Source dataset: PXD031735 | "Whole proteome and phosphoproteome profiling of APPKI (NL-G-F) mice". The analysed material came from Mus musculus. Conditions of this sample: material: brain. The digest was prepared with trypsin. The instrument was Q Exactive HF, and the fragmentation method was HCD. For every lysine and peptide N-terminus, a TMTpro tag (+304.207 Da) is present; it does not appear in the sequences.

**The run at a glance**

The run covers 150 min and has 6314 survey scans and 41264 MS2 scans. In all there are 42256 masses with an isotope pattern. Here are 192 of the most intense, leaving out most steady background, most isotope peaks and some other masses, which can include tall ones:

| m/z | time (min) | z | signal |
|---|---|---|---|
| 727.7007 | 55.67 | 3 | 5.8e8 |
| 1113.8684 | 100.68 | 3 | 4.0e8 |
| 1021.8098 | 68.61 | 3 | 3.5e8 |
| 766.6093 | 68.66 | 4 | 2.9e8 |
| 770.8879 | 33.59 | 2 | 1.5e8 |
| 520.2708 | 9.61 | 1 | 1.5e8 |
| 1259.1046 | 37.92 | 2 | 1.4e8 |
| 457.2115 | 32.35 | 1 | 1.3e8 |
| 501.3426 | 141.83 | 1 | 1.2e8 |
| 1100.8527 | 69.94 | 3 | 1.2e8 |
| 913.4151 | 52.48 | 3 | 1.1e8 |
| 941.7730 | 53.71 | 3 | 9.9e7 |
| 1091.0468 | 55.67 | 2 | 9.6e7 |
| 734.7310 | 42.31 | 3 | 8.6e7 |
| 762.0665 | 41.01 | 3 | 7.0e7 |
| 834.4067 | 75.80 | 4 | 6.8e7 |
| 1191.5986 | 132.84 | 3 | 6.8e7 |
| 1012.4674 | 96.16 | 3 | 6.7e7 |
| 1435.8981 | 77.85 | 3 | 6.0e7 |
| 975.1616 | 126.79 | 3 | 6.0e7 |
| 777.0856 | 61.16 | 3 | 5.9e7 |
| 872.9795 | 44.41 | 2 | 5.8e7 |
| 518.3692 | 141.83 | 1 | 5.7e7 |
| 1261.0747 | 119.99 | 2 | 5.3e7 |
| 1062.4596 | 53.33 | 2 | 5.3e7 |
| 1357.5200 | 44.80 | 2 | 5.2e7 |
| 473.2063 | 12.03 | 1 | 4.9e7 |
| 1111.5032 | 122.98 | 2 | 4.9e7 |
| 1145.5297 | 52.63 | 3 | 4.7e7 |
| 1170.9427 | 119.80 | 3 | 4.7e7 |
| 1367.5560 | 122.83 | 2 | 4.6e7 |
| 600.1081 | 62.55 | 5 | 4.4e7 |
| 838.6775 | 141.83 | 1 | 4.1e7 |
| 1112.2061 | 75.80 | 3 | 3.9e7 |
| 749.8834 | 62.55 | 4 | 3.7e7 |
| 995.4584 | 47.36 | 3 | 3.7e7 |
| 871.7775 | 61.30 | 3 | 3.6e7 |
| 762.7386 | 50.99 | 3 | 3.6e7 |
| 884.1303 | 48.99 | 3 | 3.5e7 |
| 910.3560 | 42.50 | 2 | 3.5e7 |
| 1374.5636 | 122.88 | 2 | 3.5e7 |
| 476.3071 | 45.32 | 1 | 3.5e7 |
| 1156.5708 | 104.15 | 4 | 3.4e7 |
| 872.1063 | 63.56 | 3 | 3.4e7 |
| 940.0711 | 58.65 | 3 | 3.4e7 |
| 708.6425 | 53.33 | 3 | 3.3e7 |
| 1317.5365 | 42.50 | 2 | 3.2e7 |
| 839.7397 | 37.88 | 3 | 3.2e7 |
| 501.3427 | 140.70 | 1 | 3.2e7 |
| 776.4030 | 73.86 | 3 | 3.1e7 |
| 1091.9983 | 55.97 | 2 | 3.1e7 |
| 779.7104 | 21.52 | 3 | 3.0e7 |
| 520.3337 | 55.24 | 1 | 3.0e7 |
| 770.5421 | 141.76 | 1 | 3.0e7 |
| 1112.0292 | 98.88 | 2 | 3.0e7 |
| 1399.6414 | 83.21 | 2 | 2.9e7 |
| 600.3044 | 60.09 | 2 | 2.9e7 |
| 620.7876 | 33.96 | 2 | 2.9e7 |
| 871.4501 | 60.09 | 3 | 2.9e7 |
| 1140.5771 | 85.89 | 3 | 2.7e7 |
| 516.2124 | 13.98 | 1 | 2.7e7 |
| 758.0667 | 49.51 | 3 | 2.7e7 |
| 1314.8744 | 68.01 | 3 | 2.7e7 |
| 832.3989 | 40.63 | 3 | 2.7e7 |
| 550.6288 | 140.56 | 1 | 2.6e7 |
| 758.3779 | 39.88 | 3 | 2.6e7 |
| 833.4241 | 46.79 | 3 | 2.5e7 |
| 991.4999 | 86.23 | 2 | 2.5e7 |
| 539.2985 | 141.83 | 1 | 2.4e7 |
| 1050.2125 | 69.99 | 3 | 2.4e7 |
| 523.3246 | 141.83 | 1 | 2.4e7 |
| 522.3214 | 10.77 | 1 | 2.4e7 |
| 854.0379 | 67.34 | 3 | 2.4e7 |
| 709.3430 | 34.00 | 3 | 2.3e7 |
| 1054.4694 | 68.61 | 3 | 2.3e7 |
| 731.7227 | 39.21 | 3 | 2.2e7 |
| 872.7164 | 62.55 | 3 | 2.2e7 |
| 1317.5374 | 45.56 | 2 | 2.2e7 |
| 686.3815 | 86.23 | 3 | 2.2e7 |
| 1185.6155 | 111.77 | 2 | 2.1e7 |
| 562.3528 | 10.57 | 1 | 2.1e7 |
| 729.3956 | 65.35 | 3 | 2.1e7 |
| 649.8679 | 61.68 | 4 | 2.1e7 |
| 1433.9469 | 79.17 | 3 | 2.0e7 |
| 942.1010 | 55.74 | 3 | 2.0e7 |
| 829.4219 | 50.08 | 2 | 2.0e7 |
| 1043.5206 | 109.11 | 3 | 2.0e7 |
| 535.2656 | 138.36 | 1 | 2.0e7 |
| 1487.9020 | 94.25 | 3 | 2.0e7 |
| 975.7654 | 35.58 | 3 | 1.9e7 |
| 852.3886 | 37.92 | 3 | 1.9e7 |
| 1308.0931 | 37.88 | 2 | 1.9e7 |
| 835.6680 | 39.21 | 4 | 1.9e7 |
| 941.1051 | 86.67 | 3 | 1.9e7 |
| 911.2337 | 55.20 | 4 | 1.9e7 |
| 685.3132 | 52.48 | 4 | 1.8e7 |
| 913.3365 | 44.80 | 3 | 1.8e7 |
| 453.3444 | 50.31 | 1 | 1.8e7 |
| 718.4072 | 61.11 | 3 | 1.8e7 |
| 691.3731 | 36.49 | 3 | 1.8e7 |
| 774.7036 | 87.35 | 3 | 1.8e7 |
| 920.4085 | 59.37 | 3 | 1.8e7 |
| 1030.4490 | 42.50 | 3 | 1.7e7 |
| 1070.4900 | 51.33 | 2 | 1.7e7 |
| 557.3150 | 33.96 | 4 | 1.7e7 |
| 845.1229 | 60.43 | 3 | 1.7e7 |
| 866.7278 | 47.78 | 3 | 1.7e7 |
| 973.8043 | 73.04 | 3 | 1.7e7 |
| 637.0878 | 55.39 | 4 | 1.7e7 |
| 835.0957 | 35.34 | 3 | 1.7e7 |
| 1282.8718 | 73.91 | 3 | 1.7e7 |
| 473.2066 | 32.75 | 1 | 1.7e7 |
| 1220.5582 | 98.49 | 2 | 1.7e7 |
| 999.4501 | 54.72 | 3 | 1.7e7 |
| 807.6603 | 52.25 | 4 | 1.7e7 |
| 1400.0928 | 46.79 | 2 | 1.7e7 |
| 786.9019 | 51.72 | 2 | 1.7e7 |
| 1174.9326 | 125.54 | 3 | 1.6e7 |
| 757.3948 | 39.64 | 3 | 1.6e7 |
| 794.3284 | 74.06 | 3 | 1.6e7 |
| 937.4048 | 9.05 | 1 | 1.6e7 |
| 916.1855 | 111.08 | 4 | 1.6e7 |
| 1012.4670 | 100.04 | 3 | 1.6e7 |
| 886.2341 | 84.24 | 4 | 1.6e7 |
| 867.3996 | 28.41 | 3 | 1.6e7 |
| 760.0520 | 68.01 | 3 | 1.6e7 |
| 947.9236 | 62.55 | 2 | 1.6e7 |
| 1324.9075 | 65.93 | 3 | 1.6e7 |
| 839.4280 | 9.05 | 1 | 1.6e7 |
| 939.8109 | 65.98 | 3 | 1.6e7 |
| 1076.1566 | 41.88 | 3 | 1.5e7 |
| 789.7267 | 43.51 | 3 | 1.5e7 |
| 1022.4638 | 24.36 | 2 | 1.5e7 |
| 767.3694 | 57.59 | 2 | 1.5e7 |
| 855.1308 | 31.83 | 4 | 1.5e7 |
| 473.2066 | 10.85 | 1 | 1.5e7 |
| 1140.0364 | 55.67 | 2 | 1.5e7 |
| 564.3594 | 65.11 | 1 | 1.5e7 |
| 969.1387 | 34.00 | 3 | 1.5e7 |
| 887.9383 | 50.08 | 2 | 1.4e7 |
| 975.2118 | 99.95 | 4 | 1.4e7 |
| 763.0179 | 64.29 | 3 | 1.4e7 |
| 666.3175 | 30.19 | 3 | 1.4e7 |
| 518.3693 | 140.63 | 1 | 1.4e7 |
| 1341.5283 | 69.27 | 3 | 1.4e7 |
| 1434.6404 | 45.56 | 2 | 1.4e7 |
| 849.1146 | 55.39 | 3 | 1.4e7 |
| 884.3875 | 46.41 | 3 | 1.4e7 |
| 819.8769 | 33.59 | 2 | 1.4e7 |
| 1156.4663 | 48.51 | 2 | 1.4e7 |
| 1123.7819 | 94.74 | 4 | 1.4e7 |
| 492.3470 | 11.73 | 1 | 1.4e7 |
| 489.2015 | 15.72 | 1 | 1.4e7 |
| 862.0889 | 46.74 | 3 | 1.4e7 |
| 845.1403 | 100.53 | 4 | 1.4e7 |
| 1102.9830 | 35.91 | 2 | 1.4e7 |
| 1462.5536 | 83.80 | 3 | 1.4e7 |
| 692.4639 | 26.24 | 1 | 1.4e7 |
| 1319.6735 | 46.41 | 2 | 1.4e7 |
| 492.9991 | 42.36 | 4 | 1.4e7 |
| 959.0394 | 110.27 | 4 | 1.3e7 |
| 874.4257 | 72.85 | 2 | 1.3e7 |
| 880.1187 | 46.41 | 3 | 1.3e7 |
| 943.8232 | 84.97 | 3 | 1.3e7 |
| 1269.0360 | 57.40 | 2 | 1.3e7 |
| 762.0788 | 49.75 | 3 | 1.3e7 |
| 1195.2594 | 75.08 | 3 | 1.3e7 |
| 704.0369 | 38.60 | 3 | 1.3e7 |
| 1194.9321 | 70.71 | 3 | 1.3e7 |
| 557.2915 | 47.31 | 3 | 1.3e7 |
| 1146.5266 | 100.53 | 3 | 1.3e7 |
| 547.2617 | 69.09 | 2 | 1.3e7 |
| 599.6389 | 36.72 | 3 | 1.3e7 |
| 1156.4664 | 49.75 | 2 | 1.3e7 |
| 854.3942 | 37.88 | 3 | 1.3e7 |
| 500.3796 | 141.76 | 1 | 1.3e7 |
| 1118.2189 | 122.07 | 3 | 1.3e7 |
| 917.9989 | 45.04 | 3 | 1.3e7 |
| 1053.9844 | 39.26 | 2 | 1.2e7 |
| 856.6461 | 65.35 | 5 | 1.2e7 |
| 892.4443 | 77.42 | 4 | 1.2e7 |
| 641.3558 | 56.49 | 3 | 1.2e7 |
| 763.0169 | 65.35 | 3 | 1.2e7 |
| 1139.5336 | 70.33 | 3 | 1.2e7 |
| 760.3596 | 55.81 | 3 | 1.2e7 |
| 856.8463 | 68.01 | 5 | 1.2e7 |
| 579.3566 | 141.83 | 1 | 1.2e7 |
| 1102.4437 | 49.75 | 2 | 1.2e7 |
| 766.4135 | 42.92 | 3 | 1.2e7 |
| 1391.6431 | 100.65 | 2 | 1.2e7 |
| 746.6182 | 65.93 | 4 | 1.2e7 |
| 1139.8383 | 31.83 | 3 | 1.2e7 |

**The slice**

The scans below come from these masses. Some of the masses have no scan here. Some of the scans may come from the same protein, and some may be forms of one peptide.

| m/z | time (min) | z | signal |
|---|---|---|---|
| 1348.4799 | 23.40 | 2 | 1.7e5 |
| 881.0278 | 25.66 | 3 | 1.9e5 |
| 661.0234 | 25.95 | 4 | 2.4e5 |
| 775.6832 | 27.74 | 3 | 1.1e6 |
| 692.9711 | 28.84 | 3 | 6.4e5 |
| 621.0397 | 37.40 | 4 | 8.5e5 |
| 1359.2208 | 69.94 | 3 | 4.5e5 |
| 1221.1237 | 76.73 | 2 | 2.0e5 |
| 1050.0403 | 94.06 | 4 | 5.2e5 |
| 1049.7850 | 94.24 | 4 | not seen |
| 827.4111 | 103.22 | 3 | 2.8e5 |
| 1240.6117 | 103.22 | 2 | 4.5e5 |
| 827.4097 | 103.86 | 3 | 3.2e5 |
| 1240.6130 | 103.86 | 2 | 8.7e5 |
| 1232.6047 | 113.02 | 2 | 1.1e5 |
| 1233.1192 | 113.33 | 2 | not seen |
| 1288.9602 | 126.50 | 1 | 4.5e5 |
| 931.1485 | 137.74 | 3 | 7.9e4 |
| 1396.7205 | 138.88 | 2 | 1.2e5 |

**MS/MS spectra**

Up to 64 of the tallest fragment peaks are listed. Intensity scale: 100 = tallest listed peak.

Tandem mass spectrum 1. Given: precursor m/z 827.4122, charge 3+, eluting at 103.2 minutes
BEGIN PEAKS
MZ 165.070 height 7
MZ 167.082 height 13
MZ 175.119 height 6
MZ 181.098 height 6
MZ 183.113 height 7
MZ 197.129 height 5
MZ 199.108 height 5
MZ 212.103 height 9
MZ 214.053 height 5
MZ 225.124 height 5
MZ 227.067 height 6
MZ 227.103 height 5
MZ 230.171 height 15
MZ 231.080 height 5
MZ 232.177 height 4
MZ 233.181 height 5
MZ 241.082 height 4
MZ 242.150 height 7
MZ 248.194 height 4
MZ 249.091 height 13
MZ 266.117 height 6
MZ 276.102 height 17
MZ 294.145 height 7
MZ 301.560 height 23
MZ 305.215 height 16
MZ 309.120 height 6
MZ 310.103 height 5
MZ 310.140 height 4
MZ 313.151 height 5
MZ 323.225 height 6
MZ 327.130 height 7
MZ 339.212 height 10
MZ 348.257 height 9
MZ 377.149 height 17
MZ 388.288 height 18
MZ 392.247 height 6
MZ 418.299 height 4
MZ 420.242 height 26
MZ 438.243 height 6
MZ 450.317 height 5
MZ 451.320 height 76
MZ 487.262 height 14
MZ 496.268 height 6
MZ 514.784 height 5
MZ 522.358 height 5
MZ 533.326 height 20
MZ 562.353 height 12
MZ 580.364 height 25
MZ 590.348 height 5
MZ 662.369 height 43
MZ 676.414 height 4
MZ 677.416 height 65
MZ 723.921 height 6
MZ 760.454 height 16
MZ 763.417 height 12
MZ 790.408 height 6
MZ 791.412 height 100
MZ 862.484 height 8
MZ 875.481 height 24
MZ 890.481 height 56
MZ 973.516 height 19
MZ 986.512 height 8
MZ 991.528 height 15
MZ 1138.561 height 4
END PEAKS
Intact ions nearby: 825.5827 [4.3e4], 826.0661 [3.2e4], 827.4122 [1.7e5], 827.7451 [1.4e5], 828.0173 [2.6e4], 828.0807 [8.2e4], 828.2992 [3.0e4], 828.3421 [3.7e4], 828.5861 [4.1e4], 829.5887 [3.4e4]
Candidate peptides:
* DLEEVTM(ox)QLQDT(ph)PEK, probability 0.99
Assignments: 199.11 = internal PE-CO; 227.10 = internal PE; 231.08 = internal TM(ox)-H2O; 242.15 = internal QL; 249.09 = internal TM(ox); 276.10 = internal M(ox)Q; 305.22 = tag ion; 339.21 = y(3) 2+; 377.15 = internal TM(ox)Q; 392.25 = a(1); 420.24 = b(1); 438.24 = y(5)-H3PO4 2+; 451.32 = y(1); 533.33 = b(2); 562.35 = y(2)-H2O; 580.36 = y(2); 662.37 = b(3); 677.42 = y(3); 760.45 = y(4)-H3PO4; 763.42 = a(4); 791.41 = b(4); 862.48 = a(5); 875.48 = y(5)-H3PO4; 890.48 = b(5); 973.52 = b(6)-H2O; 991.53 = b(6); 1138.56 = b(7)

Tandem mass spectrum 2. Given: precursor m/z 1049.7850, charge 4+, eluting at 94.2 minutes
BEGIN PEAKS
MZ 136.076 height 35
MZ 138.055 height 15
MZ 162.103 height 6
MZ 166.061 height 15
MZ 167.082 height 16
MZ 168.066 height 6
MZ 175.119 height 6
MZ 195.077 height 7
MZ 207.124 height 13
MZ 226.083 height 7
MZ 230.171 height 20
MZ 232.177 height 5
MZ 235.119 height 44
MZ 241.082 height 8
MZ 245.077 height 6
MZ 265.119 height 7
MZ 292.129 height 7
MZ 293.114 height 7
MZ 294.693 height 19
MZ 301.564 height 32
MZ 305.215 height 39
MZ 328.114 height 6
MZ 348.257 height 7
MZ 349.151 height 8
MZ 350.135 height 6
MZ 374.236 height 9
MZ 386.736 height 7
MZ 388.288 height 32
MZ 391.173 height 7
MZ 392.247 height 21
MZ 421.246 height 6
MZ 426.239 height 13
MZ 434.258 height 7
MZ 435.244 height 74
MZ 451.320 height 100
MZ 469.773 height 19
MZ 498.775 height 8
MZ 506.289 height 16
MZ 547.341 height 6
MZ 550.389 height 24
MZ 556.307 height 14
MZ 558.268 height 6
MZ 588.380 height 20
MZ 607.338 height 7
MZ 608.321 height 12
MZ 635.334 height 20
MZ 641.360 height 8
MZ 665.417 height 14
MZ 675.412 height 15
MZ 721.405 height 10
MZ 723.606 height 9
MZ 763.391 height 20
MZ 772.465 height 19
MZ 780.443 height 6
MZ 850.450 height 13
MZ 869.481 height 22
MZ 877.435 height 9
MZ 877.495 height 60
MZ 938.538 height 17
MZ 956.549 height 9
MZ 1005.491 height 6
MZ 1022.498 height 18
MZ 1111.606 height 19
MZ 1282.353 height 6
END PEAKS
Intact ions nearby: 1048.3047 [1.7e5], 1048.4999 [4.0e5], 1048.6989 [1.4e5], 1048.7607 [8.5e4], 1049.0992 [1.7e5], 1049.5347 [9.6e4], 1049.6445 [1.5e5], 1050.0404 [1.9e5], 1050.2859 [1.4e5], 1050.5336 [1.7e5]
Candidate peptides:
* SSELEGDT(ph)ITLKPRPSADLTNSSAPS(ph)PSHK isolated at M+1, probability 0.20
* SSELEGDTITLKPRPSADLTNS(ph)SAPS(ph)PSHK isolated at M+1, probability 0.15
* SSELEGDTITLKPRPSADLT(ph)NSSAPS(ph)PSHK isolated at M+1, probability 0.15
* SSELEGDTITLKPRPS(ph)ADLTNSSAPS(ph)PSHK isolated at M+1, probability 0.15
Assignments, taking the likeliest candidate: 294.69 = y(2) 2+; 305.22 = tag ion; 386.74 = y(4) 2+; 392.25 = b(1); 421.25 = y(5)-H3PO4 2+; 451.32 = y(1); 469.77 = y(6)-H3PO4 2+; 588.38 = y(2); 608.32 = b(3); 675.41 = y(3); 721.41 = b(4); 772.47 = y(4); 850.45 = b(5); 938.54 = y(6)-H3PO4; 1022.50 = b(7)

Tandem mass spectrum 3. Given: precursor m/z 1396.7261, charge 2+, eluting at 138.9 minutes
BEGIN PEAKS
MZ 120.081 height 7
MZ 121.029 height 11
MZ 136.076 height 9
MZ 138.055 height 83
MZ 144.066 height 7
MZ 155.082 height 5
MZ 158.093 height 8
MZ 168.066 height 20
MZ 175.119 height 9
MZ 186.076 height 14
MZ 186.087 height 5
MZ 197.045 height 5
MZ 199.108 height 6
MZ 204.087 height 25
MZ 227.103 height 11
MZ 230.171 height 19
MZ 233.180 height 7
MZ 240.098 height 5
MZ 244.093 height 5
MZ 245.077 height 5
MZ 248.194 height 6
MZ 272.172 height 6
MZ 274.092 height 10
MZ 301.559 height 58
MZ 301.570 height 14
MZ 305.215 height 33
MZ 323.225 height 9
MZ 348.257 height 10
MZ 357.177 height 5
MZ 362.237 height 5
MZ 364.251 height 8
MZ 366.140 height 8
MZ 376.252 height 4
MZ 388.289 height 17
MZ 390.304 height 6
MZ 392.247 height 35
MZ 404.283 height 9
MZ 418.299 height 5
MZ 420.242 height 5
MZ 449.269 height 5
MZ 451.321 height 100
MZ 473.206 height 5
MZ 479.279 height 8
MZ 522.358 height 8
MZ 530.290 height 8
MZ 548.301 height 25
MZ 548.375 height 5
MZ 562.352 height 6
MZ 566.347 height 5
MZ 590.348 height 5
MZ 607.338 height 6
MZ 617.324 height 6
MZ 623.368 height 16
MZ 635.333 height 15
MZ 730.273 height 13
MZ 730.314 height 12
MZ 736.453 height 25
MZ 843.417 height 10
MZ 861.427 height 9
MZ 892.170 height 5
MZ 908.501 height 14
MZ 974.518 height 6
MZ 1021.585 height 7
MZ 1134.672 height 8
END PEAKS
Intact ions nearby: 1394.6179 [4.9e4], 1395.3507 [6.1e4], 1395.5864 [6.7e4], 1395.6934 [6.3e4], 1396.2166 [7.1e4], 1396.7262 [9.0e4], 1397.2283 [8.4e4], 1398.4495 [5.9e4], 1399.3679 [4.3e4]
Candidate peptides:
* SSSS(ph)PELQTLQDILGDLGDK isolated at M+1, probability 0.65
* SSS(ph)SPELQTLQDILGDLGDK isolated at M+1, probability 0.30
Assignments, taking the likeliest candidate: 305.22 = tag ion; 357.18 = internal LQD; 364.25 = a(1); 392.25 = b(1); 451.32 = y(1); 479.28 = b(2); 548.30 = b(3)-H2O; 566.35 = y(2); 623.37 = y(3); 635.33 = b(4)-H3PO4; 736.45 = y(4); 861.43 = b(6)-H3PO4; 908.50 = y(6); 974.52 = b(7)-H3PO4; 1021.59 = y(7); 1134.67 = y(8)

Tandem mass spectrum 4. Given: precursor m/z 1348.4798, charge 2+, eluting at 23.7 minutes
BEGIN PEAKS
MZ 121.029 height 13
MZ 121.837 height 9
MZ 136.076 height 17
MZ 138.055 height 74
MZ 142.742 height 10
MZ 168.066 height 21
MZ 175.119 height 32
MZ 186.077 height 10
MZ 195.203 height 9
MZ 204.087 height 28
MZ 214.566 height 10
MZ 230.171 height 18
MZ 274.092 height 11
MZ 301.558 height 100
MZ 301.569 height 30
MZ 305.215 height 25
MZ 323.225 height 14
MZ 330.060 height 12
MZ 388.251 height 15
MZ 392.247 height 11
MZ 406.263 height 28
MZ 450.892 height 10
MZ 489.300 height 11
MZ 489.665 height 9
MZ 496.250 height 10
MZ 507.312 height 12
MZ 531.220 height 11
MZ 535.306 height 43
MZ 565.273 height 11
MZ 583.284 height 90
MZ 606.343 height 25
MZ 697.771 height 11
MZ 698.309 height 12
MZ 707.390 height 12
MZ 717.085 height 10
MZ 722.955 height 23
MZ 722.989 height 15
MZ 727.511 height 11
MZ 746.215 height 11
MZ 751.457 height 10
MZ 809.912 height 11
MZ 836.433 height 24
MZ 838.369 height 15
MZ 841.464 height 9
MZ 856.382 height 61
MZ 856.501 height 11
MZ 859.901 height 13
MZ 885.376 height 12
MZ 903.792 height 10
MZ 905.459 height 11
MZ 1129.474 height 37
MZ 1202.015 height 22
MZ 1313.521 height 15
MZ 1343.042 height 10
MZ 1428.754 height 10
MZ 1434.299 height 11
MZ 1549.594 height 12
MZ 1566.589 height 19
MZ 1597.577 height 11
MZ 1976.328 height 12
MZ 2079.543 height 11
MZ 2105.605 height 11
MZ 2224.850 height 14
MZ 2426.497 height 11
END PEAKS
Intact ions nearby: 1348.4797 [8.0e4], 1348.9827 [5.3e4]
Candidate peptides:
* TEATES(ph)S(ph)DS(ph)DTGDASDSSYAR, probability 0.98
Assignments: 136.08 = Imm-Y; 175.12 = y(1); 305.22 = tag ion; 406.26 = b(1); 496.25 = y(4); 507.31 = a(2); 535.31 = b(2); 565.27 = y(5)-H2O; 583.28 = y(5); 606.34 = b(3); 698.31 = y(6); 707.39 = b(4); 836.43 = b(5); 838.37 = y(8)-H2O; 856.38 = y(8); 905.46 = b(6)-H3PO4; 1129.47 = y(11); 1313.52 = y(13)-H3PO4

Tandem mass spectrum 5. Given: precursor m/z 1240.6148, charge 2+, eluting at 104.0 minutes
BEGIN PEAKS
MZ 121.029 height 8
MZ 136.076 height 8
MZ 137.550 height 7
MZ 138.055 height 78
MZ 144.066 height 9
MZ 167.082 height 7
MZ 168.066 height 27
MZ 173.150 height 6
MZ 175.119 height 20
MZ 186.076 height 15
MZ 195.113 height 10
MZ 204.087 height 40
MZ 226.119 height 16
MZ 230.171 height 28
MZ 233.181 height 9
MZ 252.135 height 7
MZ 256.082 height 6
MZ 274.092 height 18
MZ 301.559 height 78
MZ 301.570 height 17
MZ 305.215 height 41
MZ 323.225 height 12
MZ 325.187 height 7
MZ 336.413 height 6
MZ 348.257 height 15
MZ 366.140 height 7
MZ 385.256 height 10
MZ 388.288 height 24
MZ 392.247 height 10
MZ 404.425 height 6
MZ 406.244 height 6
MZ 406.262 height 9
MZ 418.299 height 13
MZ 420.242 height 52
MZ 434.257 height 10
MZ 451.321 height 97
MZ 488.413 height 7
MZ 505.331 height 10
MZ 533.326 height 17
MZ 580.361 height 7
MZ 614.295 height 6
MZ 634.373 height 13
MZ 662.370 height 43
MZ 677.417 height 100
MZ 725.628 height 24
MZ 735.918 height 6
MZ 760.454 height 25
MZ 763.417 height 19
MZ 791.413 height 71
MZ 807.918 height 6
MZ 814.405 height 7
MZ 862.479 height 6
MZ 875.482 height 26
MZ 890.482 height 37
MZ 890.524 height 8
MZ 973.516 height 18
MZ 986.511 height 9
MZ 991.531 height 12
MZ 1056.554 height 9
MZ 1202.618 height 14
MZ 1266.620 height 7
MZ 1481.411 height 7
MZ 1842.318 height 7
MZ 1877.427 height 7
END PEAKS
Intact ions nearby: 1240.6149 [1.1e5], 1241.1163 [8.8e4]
Same neutral mass as scan 1, at another charge. Recurring here: scan 1's b(2), b(3), b(4), b(5), b(6), y(1), y(2) and y(3).
Candidate peptides:
* DLEEVTM(ox)QLQDT(ph)PEK, probability 0.99
Assignments: 305.22 = tag ion; 392.25 = a(1); 420.24 = b(1); 451.32 = y(1); 505.33 = a(2); 533.33 = b(2); 580.36 = y(2); 634.37 = a(3); 662.37 = b(3); 677.42 = y(3); 760.45 = y(4)-H3PO4; 763.42 = a(4); 791.41 = b(4); 875.48 = y(5)-H3PO4; 890.48 = b(5); 973.52 = b(6)-H2O; 991.53 = b(6); 1202.62 = b(8)-CH4SO; 1266.62 = b(8)

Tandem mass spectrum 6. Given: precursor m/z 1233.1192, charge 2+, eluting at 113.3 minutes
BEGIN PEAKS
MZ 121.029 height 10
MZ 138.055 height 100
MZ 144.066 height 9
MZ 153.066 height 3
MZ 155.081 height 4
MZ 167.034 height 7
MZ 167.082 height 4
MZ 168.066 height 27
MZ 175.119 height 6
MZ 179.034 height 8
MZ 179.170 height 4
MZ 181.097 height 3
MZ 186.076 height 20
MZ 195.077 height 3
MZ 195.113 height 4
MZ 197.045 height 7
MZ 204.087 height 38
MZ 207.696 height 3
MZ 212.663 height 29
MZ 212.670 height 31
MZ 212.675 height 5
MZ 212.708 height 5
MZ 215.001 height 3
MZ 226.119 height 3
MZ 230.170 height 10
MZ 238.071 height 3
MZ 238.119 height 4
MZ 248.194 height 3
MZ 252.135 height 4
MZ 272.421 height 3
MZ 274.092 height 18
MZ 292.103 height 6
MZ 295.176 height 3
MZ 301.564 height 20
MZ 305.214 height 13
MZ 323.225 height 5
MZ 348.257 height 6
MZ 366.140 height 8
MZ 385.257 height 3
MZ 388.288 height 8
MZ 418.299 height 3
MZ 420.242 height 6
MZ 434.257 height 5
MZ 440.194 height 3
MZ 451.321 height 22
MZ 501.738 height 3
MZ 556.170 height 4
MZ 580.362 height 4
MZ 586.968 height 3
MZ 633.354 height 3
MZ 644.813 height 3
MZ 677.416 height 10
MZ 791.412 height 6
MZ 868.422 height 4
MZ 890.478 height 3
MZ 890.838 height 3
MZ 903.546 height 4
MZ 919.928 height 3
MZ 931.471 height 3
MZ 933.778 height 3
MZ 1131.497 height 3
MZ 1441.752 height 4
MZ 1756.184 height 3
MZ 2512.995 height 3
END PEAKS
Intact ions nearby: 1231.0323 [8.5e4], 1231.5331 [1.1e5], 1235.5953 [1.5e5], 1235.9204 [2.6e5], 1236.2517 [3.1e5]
Candidate peptides:
* DLEEVTMQLQDT(ph)PEK isolated at M+1, probability 0.55
* DLEEVT(ph)MQLQDTPEK isolated at M+1, probability 0.15
Assignments, taking the likeliest candidate: 305.21 = tag ion; 420.24 = b(1); 451.32 = y(1); 580.36 = y(2); 677.42 = y(3); 791.41 = b(4); 890.48 = b(5)

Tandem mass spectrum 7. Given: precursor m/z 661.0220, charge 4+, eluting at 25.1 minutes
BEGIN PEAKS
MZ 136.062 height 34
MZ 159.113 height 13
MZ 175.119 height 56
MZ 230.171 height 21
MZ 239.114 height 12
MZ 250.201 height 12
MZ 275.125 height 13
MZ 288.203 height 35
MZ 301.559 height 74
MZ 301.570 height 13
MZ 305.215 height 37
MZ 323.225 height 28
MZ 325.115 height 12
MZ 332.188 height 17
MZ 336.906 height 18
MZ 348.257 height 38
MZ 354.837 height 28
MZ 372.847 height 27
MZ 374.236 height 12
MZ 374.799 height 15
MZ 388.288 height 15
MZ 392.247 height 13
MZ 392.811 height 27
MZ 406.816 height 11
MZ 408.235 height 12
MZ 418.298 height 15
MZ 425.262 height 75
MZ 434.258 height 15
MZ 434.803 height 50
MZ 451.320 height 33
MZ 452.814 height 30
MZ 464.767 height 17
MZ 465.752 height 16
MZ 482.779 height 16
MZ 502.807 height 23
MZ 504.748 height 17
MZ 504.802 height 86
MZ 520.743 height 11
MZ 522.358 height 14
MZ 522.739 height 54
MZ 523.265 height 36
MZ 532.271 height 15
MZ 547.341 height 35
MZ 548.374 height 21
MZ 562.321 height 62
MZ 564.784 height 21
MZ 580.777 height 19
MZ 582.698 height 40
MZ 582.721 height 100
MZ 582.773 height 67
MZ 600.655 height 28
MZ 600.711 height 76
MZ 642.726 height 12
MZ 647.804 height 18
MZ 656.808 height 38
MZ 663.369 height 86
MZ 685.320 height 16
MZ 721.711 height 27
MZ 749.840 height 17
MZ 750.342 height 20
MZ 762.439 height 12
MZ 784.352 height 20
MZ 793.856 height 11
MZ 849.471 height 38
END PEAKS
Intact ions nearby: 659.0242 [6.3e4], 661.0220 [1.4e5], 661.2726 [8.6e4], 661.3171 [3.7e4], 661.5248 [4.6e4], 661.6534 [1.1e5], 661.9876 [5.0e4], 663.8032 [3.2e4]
Candidate peptides:
* REEQT(ph)DT(ph)S(ph)DGESVTHHIR, probability 0.80
* REEQT(ph)DTS(ph)DGES(ph)VTHHIR, probability 0.10
Assignments, taking the likeliest candidate: 175.12 = y(1); 288.20 = y(2); 305.22 = tag ion; 332.19 = y(5) 2+; 408.24 = y(3)-NH3; 425.26 = y(3); 465.75 = b(5)-H3PO4 2+; 523.27 = b(6)-H3PO4 2+; 562.32 = y(4); 663.37 = y(5); 762.44 = y(6); 849.47 = y(7)

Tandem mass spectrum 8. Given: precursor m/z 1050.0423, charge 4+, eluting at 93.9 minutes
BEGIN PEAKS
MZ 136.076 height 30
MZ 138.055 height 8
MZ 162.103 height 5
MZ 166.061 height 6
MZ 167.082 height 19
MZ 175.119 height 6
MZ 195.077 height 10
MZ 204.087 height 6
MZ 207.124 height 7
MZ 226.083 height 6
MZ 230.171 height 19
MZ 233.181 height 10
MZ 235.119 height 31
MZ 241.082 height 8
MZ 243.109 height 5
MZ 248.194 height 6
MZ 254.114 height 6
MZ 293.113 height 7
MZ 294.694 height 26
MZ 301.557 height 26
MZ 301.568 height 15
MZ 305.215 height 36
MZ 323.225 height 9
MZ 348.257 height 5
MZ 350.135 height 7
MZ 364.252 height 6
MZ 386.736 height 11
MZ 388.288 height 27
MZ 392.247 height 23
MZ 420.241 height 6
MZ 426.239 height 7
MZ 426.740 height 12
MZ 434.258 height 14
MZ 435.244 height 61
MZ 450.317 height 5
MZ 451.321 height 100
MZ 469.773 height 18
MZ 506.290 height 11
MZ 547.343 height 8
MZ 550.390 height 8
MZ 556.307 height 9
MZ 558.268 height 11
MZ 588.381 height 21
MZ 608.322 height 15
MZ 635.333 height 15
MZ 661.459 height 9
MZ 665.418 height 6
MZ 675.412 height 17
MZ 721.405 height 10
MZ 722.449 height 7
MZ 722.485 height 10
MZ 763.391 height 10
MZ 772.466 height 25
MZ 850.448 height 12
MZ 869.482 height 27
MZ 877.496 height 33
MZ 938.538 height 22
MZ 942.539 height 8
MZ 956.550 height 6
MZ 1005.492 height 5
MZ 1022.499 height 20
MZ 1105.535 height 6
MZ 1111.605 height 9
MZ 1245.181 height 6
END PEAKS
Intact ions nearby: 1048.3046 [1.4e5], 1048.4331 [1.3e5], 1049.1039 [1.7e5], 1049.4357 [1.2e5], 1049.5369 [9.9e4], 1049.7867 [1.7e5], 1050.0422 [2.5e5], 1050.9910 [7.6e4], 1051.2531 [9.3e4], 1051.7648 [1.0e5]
Candidate peptides:
* SSELEGDT(ph)ITLKPRPSADLTNSSAPS(ph)PSHK isolated at M+2, probability 0.20
* SSELEGDTITLKPRPSADLTNS(ph)SAPS(ph)PSHK isolated at M+2, probability 0.15
* SSELEGDTITLKPRPS(ph)ADLTNSSAPS(ph)PSHK isolated at M+2, probability 0.10
* SSELEGDTITLKPRPSADLT(ph)NSSAPS(ph)PSHK isolated at M+2, probability 0.10
Assignments, taking the likeliest candidate: 294.69 = y(2) 2+; 305.22 = tag ion; 364.25 = a(1); 386.74 = y(4) 2+; 392.25 = b(1); 451.32 = y(1); 469.77 = y(6)-H3PO4 2+; 588.38 = y(2); 608.32 = b(3); 675.41 = y(3); 721.41 = b(4); 772.47 = y(4); 850.45 = b(5); 938.54 = y(6)-H3PO4; 1022.50 = b(7); 1105.54 = b(8)-H3PO4

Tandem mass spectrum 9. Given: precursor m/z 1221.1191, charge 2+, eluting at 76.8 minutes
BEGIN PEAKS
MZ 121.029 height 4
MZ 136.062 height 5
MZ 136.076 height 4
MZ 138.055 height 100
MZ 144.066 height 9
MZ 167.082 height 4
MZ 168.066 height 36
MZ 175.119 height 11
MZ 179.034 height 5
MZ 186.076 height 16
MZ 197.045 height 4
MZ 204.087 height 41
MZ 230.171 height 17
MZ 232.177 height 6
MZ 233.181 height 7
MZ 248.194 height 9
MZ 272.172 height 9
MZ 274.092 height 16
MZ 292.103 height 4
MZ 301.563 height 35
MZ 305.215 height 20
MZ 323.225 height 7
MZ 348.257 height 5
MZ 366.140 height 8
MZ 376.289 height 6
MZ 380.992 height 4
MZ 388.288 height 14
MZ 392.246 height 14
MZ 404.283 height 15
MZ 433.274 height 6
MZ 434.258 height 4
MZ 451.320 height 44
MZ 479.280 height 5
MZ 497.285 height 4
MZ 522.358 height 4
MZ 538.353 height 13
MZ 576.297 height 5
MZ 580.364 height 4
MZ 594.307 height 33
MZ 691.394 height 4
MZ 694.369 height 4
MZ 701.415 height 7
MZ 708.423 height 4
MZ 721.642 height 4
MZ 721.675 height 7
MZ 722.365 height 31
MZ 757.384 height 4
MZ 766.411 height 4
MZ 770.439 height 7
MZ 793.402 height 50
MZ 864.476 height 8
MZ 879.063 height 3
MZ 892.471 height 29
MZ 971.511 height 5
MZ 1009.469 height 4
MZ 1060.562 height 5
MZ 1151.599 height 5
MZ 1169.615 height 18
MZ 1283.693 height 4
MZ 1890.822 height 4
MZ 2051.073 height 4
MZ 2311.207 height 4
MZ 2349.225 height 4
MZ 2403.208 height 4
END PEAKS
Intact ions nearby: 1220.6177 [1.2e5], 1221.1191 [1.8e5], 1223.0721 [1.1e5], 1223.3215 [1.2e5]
Candidate peptides:
* SSDQAVPAIPTSNS(ph)YSK isolated at M+1, probability 0.85
* SSDQAVPAIPTS(ph)NSYSK isolated at M+1, probability 0.10
Assignments, taking the likeliest candidate: 136.08 = Imm-Y; 305.22 = tag ion; 392.25 = b(1); 451.32 = y(1); 479.28 = b(2); 538.35 = y(2); 576.30 = b(3)-H2O; 594.31 = b(3); 694.37 = a(4); 701.42 = y(3); 722.37 = b(4); 770.44 = y(4)-H3PO4; 793.40 = b(5); 864.48 = a(6); 892.47 = b(6); 971.51 = b(7)-H2O; 1060.56 = b(8); 1169.62 = y(8)-H3PO4

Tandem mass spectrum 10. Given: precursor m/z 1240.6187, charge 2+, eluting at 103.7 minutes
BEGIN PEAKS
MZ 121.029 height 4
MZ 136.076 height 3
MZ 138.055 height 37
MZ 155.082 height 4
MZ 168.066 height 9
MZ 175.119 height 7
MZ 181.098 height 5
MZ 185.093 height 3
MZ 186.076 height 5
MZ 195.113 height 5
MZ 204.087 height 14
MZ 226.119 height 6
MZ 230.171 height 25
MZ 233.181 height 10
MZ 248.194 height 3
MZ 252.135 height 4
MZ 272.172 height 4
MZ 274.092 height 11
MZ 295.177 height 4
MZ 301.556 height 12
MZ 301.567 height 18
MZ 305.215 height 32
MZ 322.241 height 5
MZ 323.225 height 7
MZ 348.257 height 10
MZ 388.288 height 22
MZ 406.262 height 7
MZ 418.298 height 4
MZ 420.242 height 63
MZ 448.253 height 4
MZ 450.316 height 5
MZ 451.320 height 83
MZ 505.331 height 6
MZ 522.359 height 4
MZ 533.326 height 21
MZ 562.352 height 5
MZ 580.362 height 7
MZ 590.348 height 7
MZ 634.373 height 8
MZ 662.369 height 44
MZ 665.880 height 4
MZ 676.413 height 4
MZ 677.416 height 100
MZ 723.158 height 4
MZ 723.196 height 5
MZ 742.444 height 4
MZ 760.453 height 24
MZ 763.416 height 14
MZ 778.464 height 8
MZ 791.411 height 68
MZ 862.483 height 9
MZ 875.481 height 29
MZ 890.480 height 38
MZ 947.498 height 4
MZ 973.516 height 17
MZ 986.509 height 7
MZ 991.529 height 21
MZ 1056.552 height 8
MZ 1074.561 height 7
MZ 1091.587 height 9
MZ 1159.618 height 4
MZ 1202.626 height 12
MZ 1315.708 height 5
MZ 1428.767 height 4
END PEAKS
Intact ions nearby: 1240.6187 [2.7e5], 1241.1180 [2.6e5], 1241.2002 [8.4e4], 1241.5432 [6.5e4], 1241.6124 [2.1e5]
Same precursor as scan 5 and at about the same time. Shared peaks include scan 5's b(2), b(3), b(4), b(5), b(6), y(1), y(2) and y(3).
Candidate peptides:
* DLEEVTM(ox)QLQDT(ph)PEK, probability 0.90
Assignments: 305.22 = tag ion; 420.24 = b(1); 451.32 = y(1); 505.33 = a(2); 533.33 = b(2); 562.35 = y(2)-H2O; 580.36 = y(2); 634.37 = a(3); 662.37 = b(3); 677.42 = y(3); 760.45 = y(4)-H3PO4; 763.42 = a(4); 791.41 = b(4); 862.48 = a(5); 875.48 = y(5)-H3PO4; 890.48 = b(5); 973.52 = b(6)-H2O; 991.53 = b(6); 1074.56 = b(7)-CH4SO; 1202.63 = b(8)-CH4SO; 1315.71 = b(9)-CH4SO

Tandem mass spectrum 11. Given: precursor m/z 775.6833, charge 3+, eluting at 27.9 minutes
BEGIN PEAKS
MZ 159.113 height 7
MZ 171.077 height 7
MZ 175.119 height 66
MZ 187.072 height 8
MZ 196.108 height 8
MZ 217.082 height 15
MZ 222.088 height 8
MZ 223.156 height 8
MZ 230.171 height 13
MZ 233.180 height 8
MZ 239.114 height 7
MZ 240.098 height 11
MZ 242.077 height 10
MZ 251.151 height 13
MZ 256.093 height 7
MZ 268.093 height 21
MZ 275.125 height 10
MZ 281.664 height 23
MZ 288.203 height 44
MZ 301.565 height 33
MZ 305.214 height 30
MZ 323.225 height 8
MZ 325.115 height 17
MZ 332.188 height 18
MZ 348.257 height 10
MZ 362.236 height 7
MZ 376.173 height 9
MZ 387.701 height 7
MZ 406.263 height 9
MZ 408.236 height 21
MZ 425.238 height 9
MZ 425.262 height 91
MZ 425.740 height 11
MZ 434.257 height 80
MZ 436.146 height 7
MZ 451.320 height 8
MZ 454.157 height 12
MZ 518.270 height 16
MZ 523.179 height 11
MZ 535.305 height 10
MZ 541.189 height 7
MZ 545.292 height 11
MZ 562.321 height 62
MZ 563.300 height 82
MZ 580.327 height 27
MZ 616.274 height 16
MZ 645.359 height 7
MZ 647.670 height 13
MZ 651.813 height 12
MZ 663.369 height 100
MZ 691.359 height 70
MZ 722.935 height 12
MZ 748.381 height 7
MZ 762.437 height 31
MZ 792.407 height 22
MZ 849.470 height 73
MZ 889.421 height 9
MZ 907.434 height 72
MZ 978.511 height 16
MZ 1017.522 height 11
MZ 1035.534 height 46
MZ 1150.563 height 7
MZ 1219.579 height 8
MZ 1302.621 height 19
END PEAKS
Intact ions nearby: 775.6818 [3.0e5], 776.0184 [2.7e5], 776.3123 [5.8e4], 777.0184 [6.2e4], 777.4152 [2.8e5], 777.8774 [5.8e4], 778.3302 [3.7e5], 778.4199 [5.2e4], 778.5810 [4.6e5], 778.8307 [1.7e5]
Candidate peptides:
* EEQTDTS(ph)DGESVTHHIR, probability 0.80
* EEQTDT(ph)SDGESVTHHIR, probability 0.15
Assignments, taking the likeliest candidate: 175.12 = y(1); 187.07 = internal GE; 217.08 = internal TD; 223.16 = internal HI-CO; 239.11 = internal TH; 251.15 = internal HI; 275.13 = internal HH; 281.66 = y(4) 2+; 288.20 = y(2); 305.21 = tag ion; 332.19 = y(5) 2+; 376.17 = internal THH; 406.26 = a(1); 408.24 = y(3)-NH3; 425.24 = y(7) 2+; 425.26 = y(3); 434.26 = b(1); 518.27 = y(9) 2+; 535.31 = a(2); 545.29 = b(2)-H2O; 562.32 = y(4); 563.30 = b(2); 645.36 = y(5)-H2O; 663.37 = y(5); 691.36 = b(3); 762.44 = y(6); 792.41 = b(4); 849.47 = y(7); 889.42 = b(5)-H2O; 907.43 = b(5); 978.51 = y(8); 1017.52 = y(9)-H2O; 1035.53 = y(9); 1150.56 = y(10); 1219.58 = y(11)-H3PO4

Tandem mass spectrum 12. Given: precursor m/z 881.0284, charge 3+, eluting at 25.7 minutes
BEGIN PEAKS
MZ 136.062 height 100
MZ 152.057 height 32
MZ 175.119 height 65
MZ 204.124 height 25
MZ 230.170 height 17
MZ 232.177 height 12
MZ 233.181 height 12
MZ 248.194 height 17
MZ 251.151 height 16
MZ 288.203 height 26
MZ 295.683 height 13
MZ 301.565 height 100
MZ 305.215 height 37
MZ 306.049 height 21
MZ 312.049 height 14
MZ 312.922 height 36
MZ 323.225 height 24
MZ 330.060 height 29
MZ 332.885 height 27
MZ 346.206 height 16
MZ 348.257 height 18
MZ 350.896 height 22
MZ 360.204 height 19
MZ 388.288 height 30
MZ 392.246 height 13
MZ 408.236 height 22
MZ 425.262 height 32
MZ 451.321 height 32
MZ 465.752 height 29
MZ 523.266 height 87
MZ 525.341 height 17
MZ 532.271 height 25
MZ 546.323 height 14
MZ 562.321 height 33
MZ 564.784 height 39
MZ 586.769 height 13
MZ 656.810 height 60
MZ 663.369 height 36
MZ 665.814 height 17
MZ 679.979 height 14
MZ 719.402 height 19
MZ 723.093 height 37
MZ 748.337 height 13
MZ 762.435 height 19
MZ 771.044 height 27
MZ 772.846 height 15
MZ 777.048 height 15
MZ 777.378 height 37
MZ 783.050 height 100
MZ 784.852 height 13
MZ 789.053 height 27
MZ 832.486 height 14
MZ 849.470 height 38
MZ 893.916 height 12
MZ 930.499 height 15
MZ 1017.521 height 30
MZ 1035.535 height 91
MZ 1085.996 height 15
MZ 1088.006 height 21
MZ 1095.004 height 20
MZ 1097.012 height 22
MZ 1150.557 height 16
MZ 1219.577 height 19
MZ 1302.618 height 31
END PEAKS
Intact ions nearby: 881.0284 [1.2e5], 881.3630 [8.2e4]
Candidate peptides:
* REEQT(ph)DT(ph)S(ph)DGESVTHHIR, probability 0.99
Assignments: 175.12 = y(1); 288.20 = y(2); 295.68 = b(2) 2+; 305.22 = tag ion; 360.20 = b(3) 2+; 408.24 = y(3)-NH3; 425.26 = y(3); 465.75 = b(5)-H3PO4 2+; 523.27 = b(6)-H3PO4 2+; 562.32 = y(4); 663.37 = y(5); 719.40 = b(3); 762.44 = y(6); 849.47 = y(7); 930.50 = b(5)-H3PO4; 1017.52 = y(9)-H2O; 1035.54 = y(9); 1150.56 = y(10); 1219.58 = y(11)-H3PO4

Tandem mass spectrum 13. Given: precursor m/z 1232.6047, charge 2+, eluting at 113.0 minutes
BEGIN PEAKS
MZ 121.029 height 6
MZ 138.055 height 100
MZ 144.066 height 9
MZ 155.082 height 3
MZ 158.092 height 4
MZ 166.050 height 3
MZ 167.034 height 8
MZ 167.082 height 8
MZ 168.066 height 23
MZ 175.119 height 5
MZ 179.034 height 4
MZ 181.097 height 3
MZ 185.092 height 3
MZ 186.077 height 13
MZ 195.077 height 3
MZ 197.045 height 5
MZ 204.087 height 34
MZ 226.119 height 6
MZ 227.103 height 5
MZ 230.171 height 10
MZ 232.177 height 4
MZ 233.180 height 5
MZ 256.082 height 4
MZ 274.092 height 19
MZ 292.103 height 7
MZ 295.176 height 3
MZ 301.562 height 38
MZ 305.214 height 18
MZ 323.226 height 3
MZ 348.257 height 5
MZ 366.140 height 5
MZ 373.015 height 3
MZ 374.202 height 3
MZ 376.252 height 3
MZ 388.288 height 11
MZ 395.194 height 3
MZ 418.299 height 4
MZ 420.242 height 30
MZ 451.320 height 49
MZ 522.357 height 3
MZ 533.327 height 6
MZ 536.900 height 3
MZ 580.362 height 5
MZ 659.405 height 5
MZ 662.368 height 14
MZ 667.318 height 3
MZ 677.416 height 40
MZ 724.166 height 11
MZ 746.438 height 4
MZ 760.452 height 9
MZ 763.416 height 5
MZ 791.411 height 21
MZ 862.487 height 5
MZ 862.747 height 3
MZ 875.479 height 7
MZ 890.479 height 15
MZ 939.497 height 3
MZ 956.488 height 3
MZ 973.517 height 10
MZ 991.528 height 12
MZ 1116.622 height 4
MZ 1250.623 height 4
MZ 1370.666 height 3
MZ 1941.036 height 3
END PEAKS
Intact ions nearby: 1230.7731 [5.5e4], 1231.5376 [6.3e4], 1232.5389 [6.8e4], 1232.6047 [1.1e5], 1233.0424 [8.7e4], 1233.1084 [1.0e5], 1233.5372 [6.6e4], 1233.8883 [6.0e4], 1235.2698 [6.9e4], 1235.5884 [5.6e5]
Against scan 1, this peptide measures about 16.02 Da lighter. Shared peaks include that scan's b(2), b(3), b(4), b(5), b(6), y(1), y(2) and y(3).
Candidate peptides:
* DLEEVTMQLQDT(ph)PEK, probability 0.90
Assignments: 305.21 = tag ion; 420.24 = b(1); 451.32 = y(1); 533.33 = b(2); 580.36 = y(2); 659.41 = y(3)-H2O; 662.37 = b(3); 677.42 = y(3); 760.45 = y(4)-H3PO4; 763.42 = a(4); 791.41 = b(4); 862.49 = a(5); 875.48 = y(5)-H3PO4; 890.48 = b(5); 973.52 = b(6)-H2O; 991.53 = b(6); 1116.62 = y(7)-H3PO4; 1250.62 = b(8)

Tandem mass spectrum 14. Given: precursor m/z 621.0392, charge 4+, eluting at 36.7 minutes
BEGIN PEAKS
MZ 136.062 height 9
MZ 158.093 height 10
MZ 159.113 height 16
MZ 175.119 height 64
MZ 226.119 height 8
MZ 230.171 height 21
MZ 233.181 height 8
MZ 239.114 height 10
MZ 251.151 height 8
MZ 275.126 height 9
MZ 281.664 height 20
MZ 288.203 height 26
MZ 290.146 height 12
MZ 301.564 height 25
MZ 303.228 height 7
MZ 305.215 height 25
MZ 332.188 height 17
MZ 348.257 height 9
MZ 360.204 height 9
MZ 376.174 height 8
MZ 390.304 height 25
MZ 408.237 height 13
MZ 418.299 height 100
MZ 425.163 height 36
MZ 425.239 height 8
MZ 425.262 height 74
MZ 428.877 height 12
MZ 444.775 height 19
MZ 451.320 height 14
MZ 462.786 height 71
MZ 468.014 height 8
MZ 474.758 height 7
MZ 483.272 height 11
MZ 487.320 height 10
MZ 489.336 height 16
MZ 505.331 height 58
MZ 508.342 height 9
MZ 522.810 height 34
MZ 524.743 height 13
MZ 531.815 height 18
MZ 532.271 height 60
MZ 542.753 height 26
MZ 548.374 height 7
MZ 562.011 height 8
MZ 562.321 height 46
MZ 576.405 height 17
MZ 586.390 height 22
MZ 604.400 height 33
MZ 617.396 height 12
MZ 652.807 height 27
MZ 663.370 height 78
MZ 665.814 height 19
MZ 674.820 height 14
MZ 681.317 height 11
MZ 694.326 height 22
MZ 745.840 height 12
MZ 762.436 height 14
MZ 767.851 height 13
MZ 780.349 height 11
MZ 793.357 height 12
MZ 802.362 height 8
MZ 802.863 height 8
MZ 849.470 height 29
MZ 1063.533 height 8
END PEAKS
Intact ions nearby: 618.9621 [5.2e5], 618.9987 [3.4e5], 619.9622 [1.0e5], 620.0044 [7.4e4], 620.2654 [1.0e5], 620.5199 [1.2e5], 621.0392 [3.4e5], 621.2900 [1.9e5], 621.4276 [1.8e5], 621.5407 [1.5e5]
Compared with scan 12, this peptide measures about 159.94 Da lighter. The peaks in common include that scan's b(3) 2+, y(1), y(2), y(3), y(4), y(5), y(6) and y(7).
Candidate peptides:
* REEQTDTS(ph)DGESVTHHIR, probability 0.55
* REEQTDT(ph)SDGESVTHHIR, probability 0.40
Assignments, taking the likeliest candidate: 158.09 = y(1)-NH3; 175.12 = y(1); 281.66 = y(4) 2+; 288.20 = y(2); 305.22 = tag ion; 332.19 = y(5) 2+; 360.20 = b(3) 2+; 376.17 = internal THH; 408.24 = y(3)-NH3; 425.24 = y(7) 2+; 425.26 = y(3); 474.76 = b(5) 2+; 532.27 = b(6) 2+; 562.32 = y(4); 663.37 = y(5); 674.82 = b(9)-H3PO4 2+; 762.44 = y(6); 767.85 = b(11)-H3PO4 2+; 849.47 = y(7); 1063.53 = b(6)

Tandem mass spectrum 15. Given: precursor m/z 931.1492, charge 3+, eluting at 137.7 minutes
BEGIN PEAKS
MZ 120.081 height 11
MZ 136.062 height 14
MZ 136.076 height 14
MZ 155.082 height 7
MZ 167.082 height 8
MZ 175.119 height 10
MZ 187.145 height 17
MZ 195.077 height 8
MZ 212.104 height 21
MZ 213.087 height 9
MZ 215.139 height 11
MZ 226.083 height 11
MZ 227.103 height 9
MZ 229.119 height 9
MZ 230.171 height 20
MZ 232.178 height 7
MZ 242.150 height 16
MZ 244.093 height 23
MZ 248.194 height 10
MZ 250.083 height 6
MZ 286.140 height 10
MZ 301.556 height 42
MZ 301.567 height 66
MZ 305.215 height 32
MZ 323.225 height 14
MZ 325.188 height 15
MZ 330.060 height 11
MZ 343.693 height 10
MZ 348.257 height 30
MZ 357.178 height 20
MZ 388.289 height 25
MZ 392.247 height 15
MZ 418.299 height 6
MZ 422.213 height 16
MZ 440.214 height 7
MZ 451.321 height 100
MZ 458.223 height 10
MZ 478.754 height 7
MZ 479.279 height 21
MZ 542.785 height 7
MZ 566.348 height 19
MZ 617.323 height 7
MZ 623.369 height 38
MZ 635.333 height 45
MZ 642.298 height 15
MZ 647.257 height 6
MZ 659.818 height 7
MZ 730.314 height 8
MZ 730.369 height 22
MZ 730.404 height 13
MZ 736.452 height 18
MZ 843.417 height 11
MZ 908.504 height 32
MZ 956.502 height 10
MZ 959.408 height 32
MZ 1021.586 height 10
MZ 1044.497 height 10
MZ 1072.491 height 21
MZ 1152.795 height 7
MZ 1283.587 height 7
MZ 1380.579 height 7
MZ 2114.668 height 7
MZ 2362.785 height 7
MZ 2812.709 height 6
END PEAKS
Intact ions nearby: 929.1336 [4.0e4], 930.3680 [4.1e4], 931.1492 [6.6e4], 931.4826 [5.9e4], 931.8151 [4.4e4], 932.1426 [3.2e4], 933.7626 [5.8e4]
Candidate peptides:
* SSSS(ph)PELQTLQDILGDLGDK, probability 0.75
* SSS(ph)SPELQTLQDILGDLGDK, probability 0.25
Assignments, taking the likeliest candidate: 286.14 = internal LGD; 305.22 = tag ion; 357.18 = internal LQD; 392.25 = b(1); 451.32 = y(1); 458.22 = internal TLQD; 479.28 = b(2); 566.35 = y(2); 623.37 = y(3); 635.33 = b(4)-H3PO4; 736.45 = y(4); 908.50 = y(6); 959.41 = b(6); 1021.59 = y(7); 1044.50 = a(7); 1072.49 = b(7); 1283.59 = b(9)-H2O

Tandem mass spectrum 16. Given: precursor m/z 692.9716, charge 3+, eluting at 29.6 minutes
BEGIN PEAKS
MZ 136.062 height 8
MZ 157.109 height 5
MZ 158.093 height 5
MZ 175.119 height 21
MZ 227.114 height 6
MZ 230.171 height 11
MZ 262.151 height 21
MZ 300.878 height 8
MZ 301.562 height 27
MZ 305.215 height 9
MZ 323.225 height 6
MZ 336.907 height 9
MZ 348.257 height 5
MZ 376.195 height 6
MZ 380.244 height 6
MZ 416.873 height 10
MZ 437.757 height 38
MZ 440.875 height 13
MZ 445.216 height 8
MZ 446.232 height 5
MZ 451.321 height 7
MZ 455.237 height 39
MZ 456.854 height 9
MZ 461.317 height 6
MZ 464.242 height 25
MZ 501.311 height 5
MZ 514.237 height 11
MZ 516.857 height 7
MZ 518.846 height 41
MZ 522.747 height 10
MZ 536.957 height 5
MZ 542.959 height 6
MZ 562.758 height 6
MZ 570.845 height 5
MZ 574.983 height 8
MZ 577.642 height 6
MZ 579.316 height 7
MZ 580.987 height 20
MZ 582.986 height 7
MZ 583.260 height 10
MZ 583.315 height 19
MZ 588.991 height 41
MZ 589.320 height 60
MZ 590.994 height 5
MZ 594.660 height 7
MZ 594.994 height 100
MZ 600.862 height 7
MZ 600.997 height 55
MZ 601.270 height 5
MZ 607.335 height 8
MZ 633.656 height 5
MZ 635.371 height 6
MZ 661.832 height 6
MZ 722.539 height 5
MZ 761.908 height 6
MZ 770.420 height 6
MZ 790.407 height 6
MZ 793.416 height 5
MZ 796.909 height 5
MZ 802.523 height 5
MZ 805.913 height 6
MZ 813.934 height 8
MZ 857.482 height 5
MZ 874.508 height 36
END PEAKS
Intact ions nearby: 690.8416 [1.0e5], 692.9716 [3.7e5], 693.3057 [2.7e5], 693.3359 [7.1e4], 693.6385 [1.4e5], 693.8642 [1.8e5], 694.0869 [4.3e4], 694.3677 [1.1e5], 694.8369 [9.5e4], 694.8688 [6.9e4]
Candidate peptides:
* RGLQDGLRS(ph)S(ph)S(ph)NSR, probability 0.95
Assignments: 157.11 = y(1)-H2O; 158.09 = y(1)-NH3; 175.12 = y(1); 262.15 = y(2); 305.22 = tag ion; 376.20 = y(3); 380.24 = b(4) 2+; 437.76 = b(5) 2+; 445.22 = y(4)-H3PO4; 461.32 = b(1); 501.31 = b(2)-NH3; 600.86 = b(8) 2+; 635.37 = b(9)-H3PO4 2+; 857.48 = b(5)-NH3; 874.51 = b(5)

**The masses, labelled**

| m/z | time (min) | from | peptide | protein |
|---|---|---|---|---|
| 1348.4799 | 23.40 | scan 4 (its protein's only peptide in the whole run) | TEATES(ph)S(ph)DS(ph)DTGDASDSSYAR | Zgpat (rests on one peptide) |
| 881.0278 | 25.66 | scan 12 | REEQT(ph)DT(ph)S(ph)DGESVTHHIR | Gnl1 |
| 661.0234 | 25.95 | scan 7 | REEQT(ph)DT(ph)S(ph)DGESVTHHIR (site uncertain) | Gnl1 |
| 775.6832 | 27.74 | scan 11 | EEQTDTS(ph)DGESVTHHIR (site uncertain) | Gnl1 |
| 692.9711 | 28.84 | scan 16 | RGLQDGLRS(ph)S(ph)S(ph)NSR | Gnl1 |
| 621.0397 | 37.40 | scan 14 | REEQTDTS(ph)DGESVTHHIR (site uncertain) | Gnl1 |
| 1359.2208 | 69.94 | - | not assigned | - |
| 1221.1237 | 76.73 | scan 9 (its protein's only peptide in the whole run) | SSDQAVPAIPTSNS(ph)YSK isolated at M+1 (site uncertain) | Mark2 (rests on one peptide) |
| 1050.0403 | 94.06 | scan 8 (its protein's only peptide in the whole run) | SSELEGDT(ph)ITLKPRPSADLTNSSAPS(ph)PSHK isolated at M+2 (only a guess) | Mark2, if the peptide is right (rests on one peptide) |
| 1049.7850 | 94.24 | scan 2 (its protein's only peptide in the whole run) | SSELEGDT(ph)ITLKPRPSADLTNSSAPS(ph)PSHK isolated at M+1 (only a guess) | Mark2, if the peptide is right (rests on one peptide) |
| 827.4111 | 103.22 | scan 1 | DLEEVTM(ox)QLQDT(ph)PEK | Gabbr2 |
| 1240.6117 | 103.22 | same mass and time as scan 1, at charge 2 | DLEEVTM(ox)QLQDT(ph)PEK | Gabbr2 |
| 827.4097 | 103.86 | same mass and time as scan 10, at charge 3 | DLEEVTM(ox)QLQDT(ph)PEK | Gabbr2 |
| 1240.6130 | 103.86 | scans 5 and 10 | DLEEVTM(ox)QLQDT(ph)PEK | Gabbr2 |
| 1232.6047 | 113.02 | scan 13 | DLEEVTMQLQDT(ph)PEK | Gabbr2 |
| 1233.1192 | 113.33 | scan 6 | DLEEVTMQLQDT(ph)PEK isolated at M+1 (uncertain) | Gabbr2, if the peptide is right |
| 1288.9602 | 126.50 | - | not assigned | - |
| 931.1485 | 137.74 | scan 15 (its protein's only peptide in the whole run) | SSSS(ph)PELQTLQDILGDLGDK (site uncertain) | Tsc2 (rests on one peptide) |
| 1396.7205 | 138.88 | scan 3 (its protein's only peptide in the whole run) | SSSS(ph)PELQTLQDILGDLGDK isolated at M+1 (site uncertain) | Tsc2 (rests on one peptide) |

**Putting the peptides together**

- Scans 7, 11, 12, 14 and 16: 3 peptides of Guanine nucleotide-binding protein-like 1 (Gnl1, P36916). These scans cover residues 24-37 and 44-61 of its 607 residues.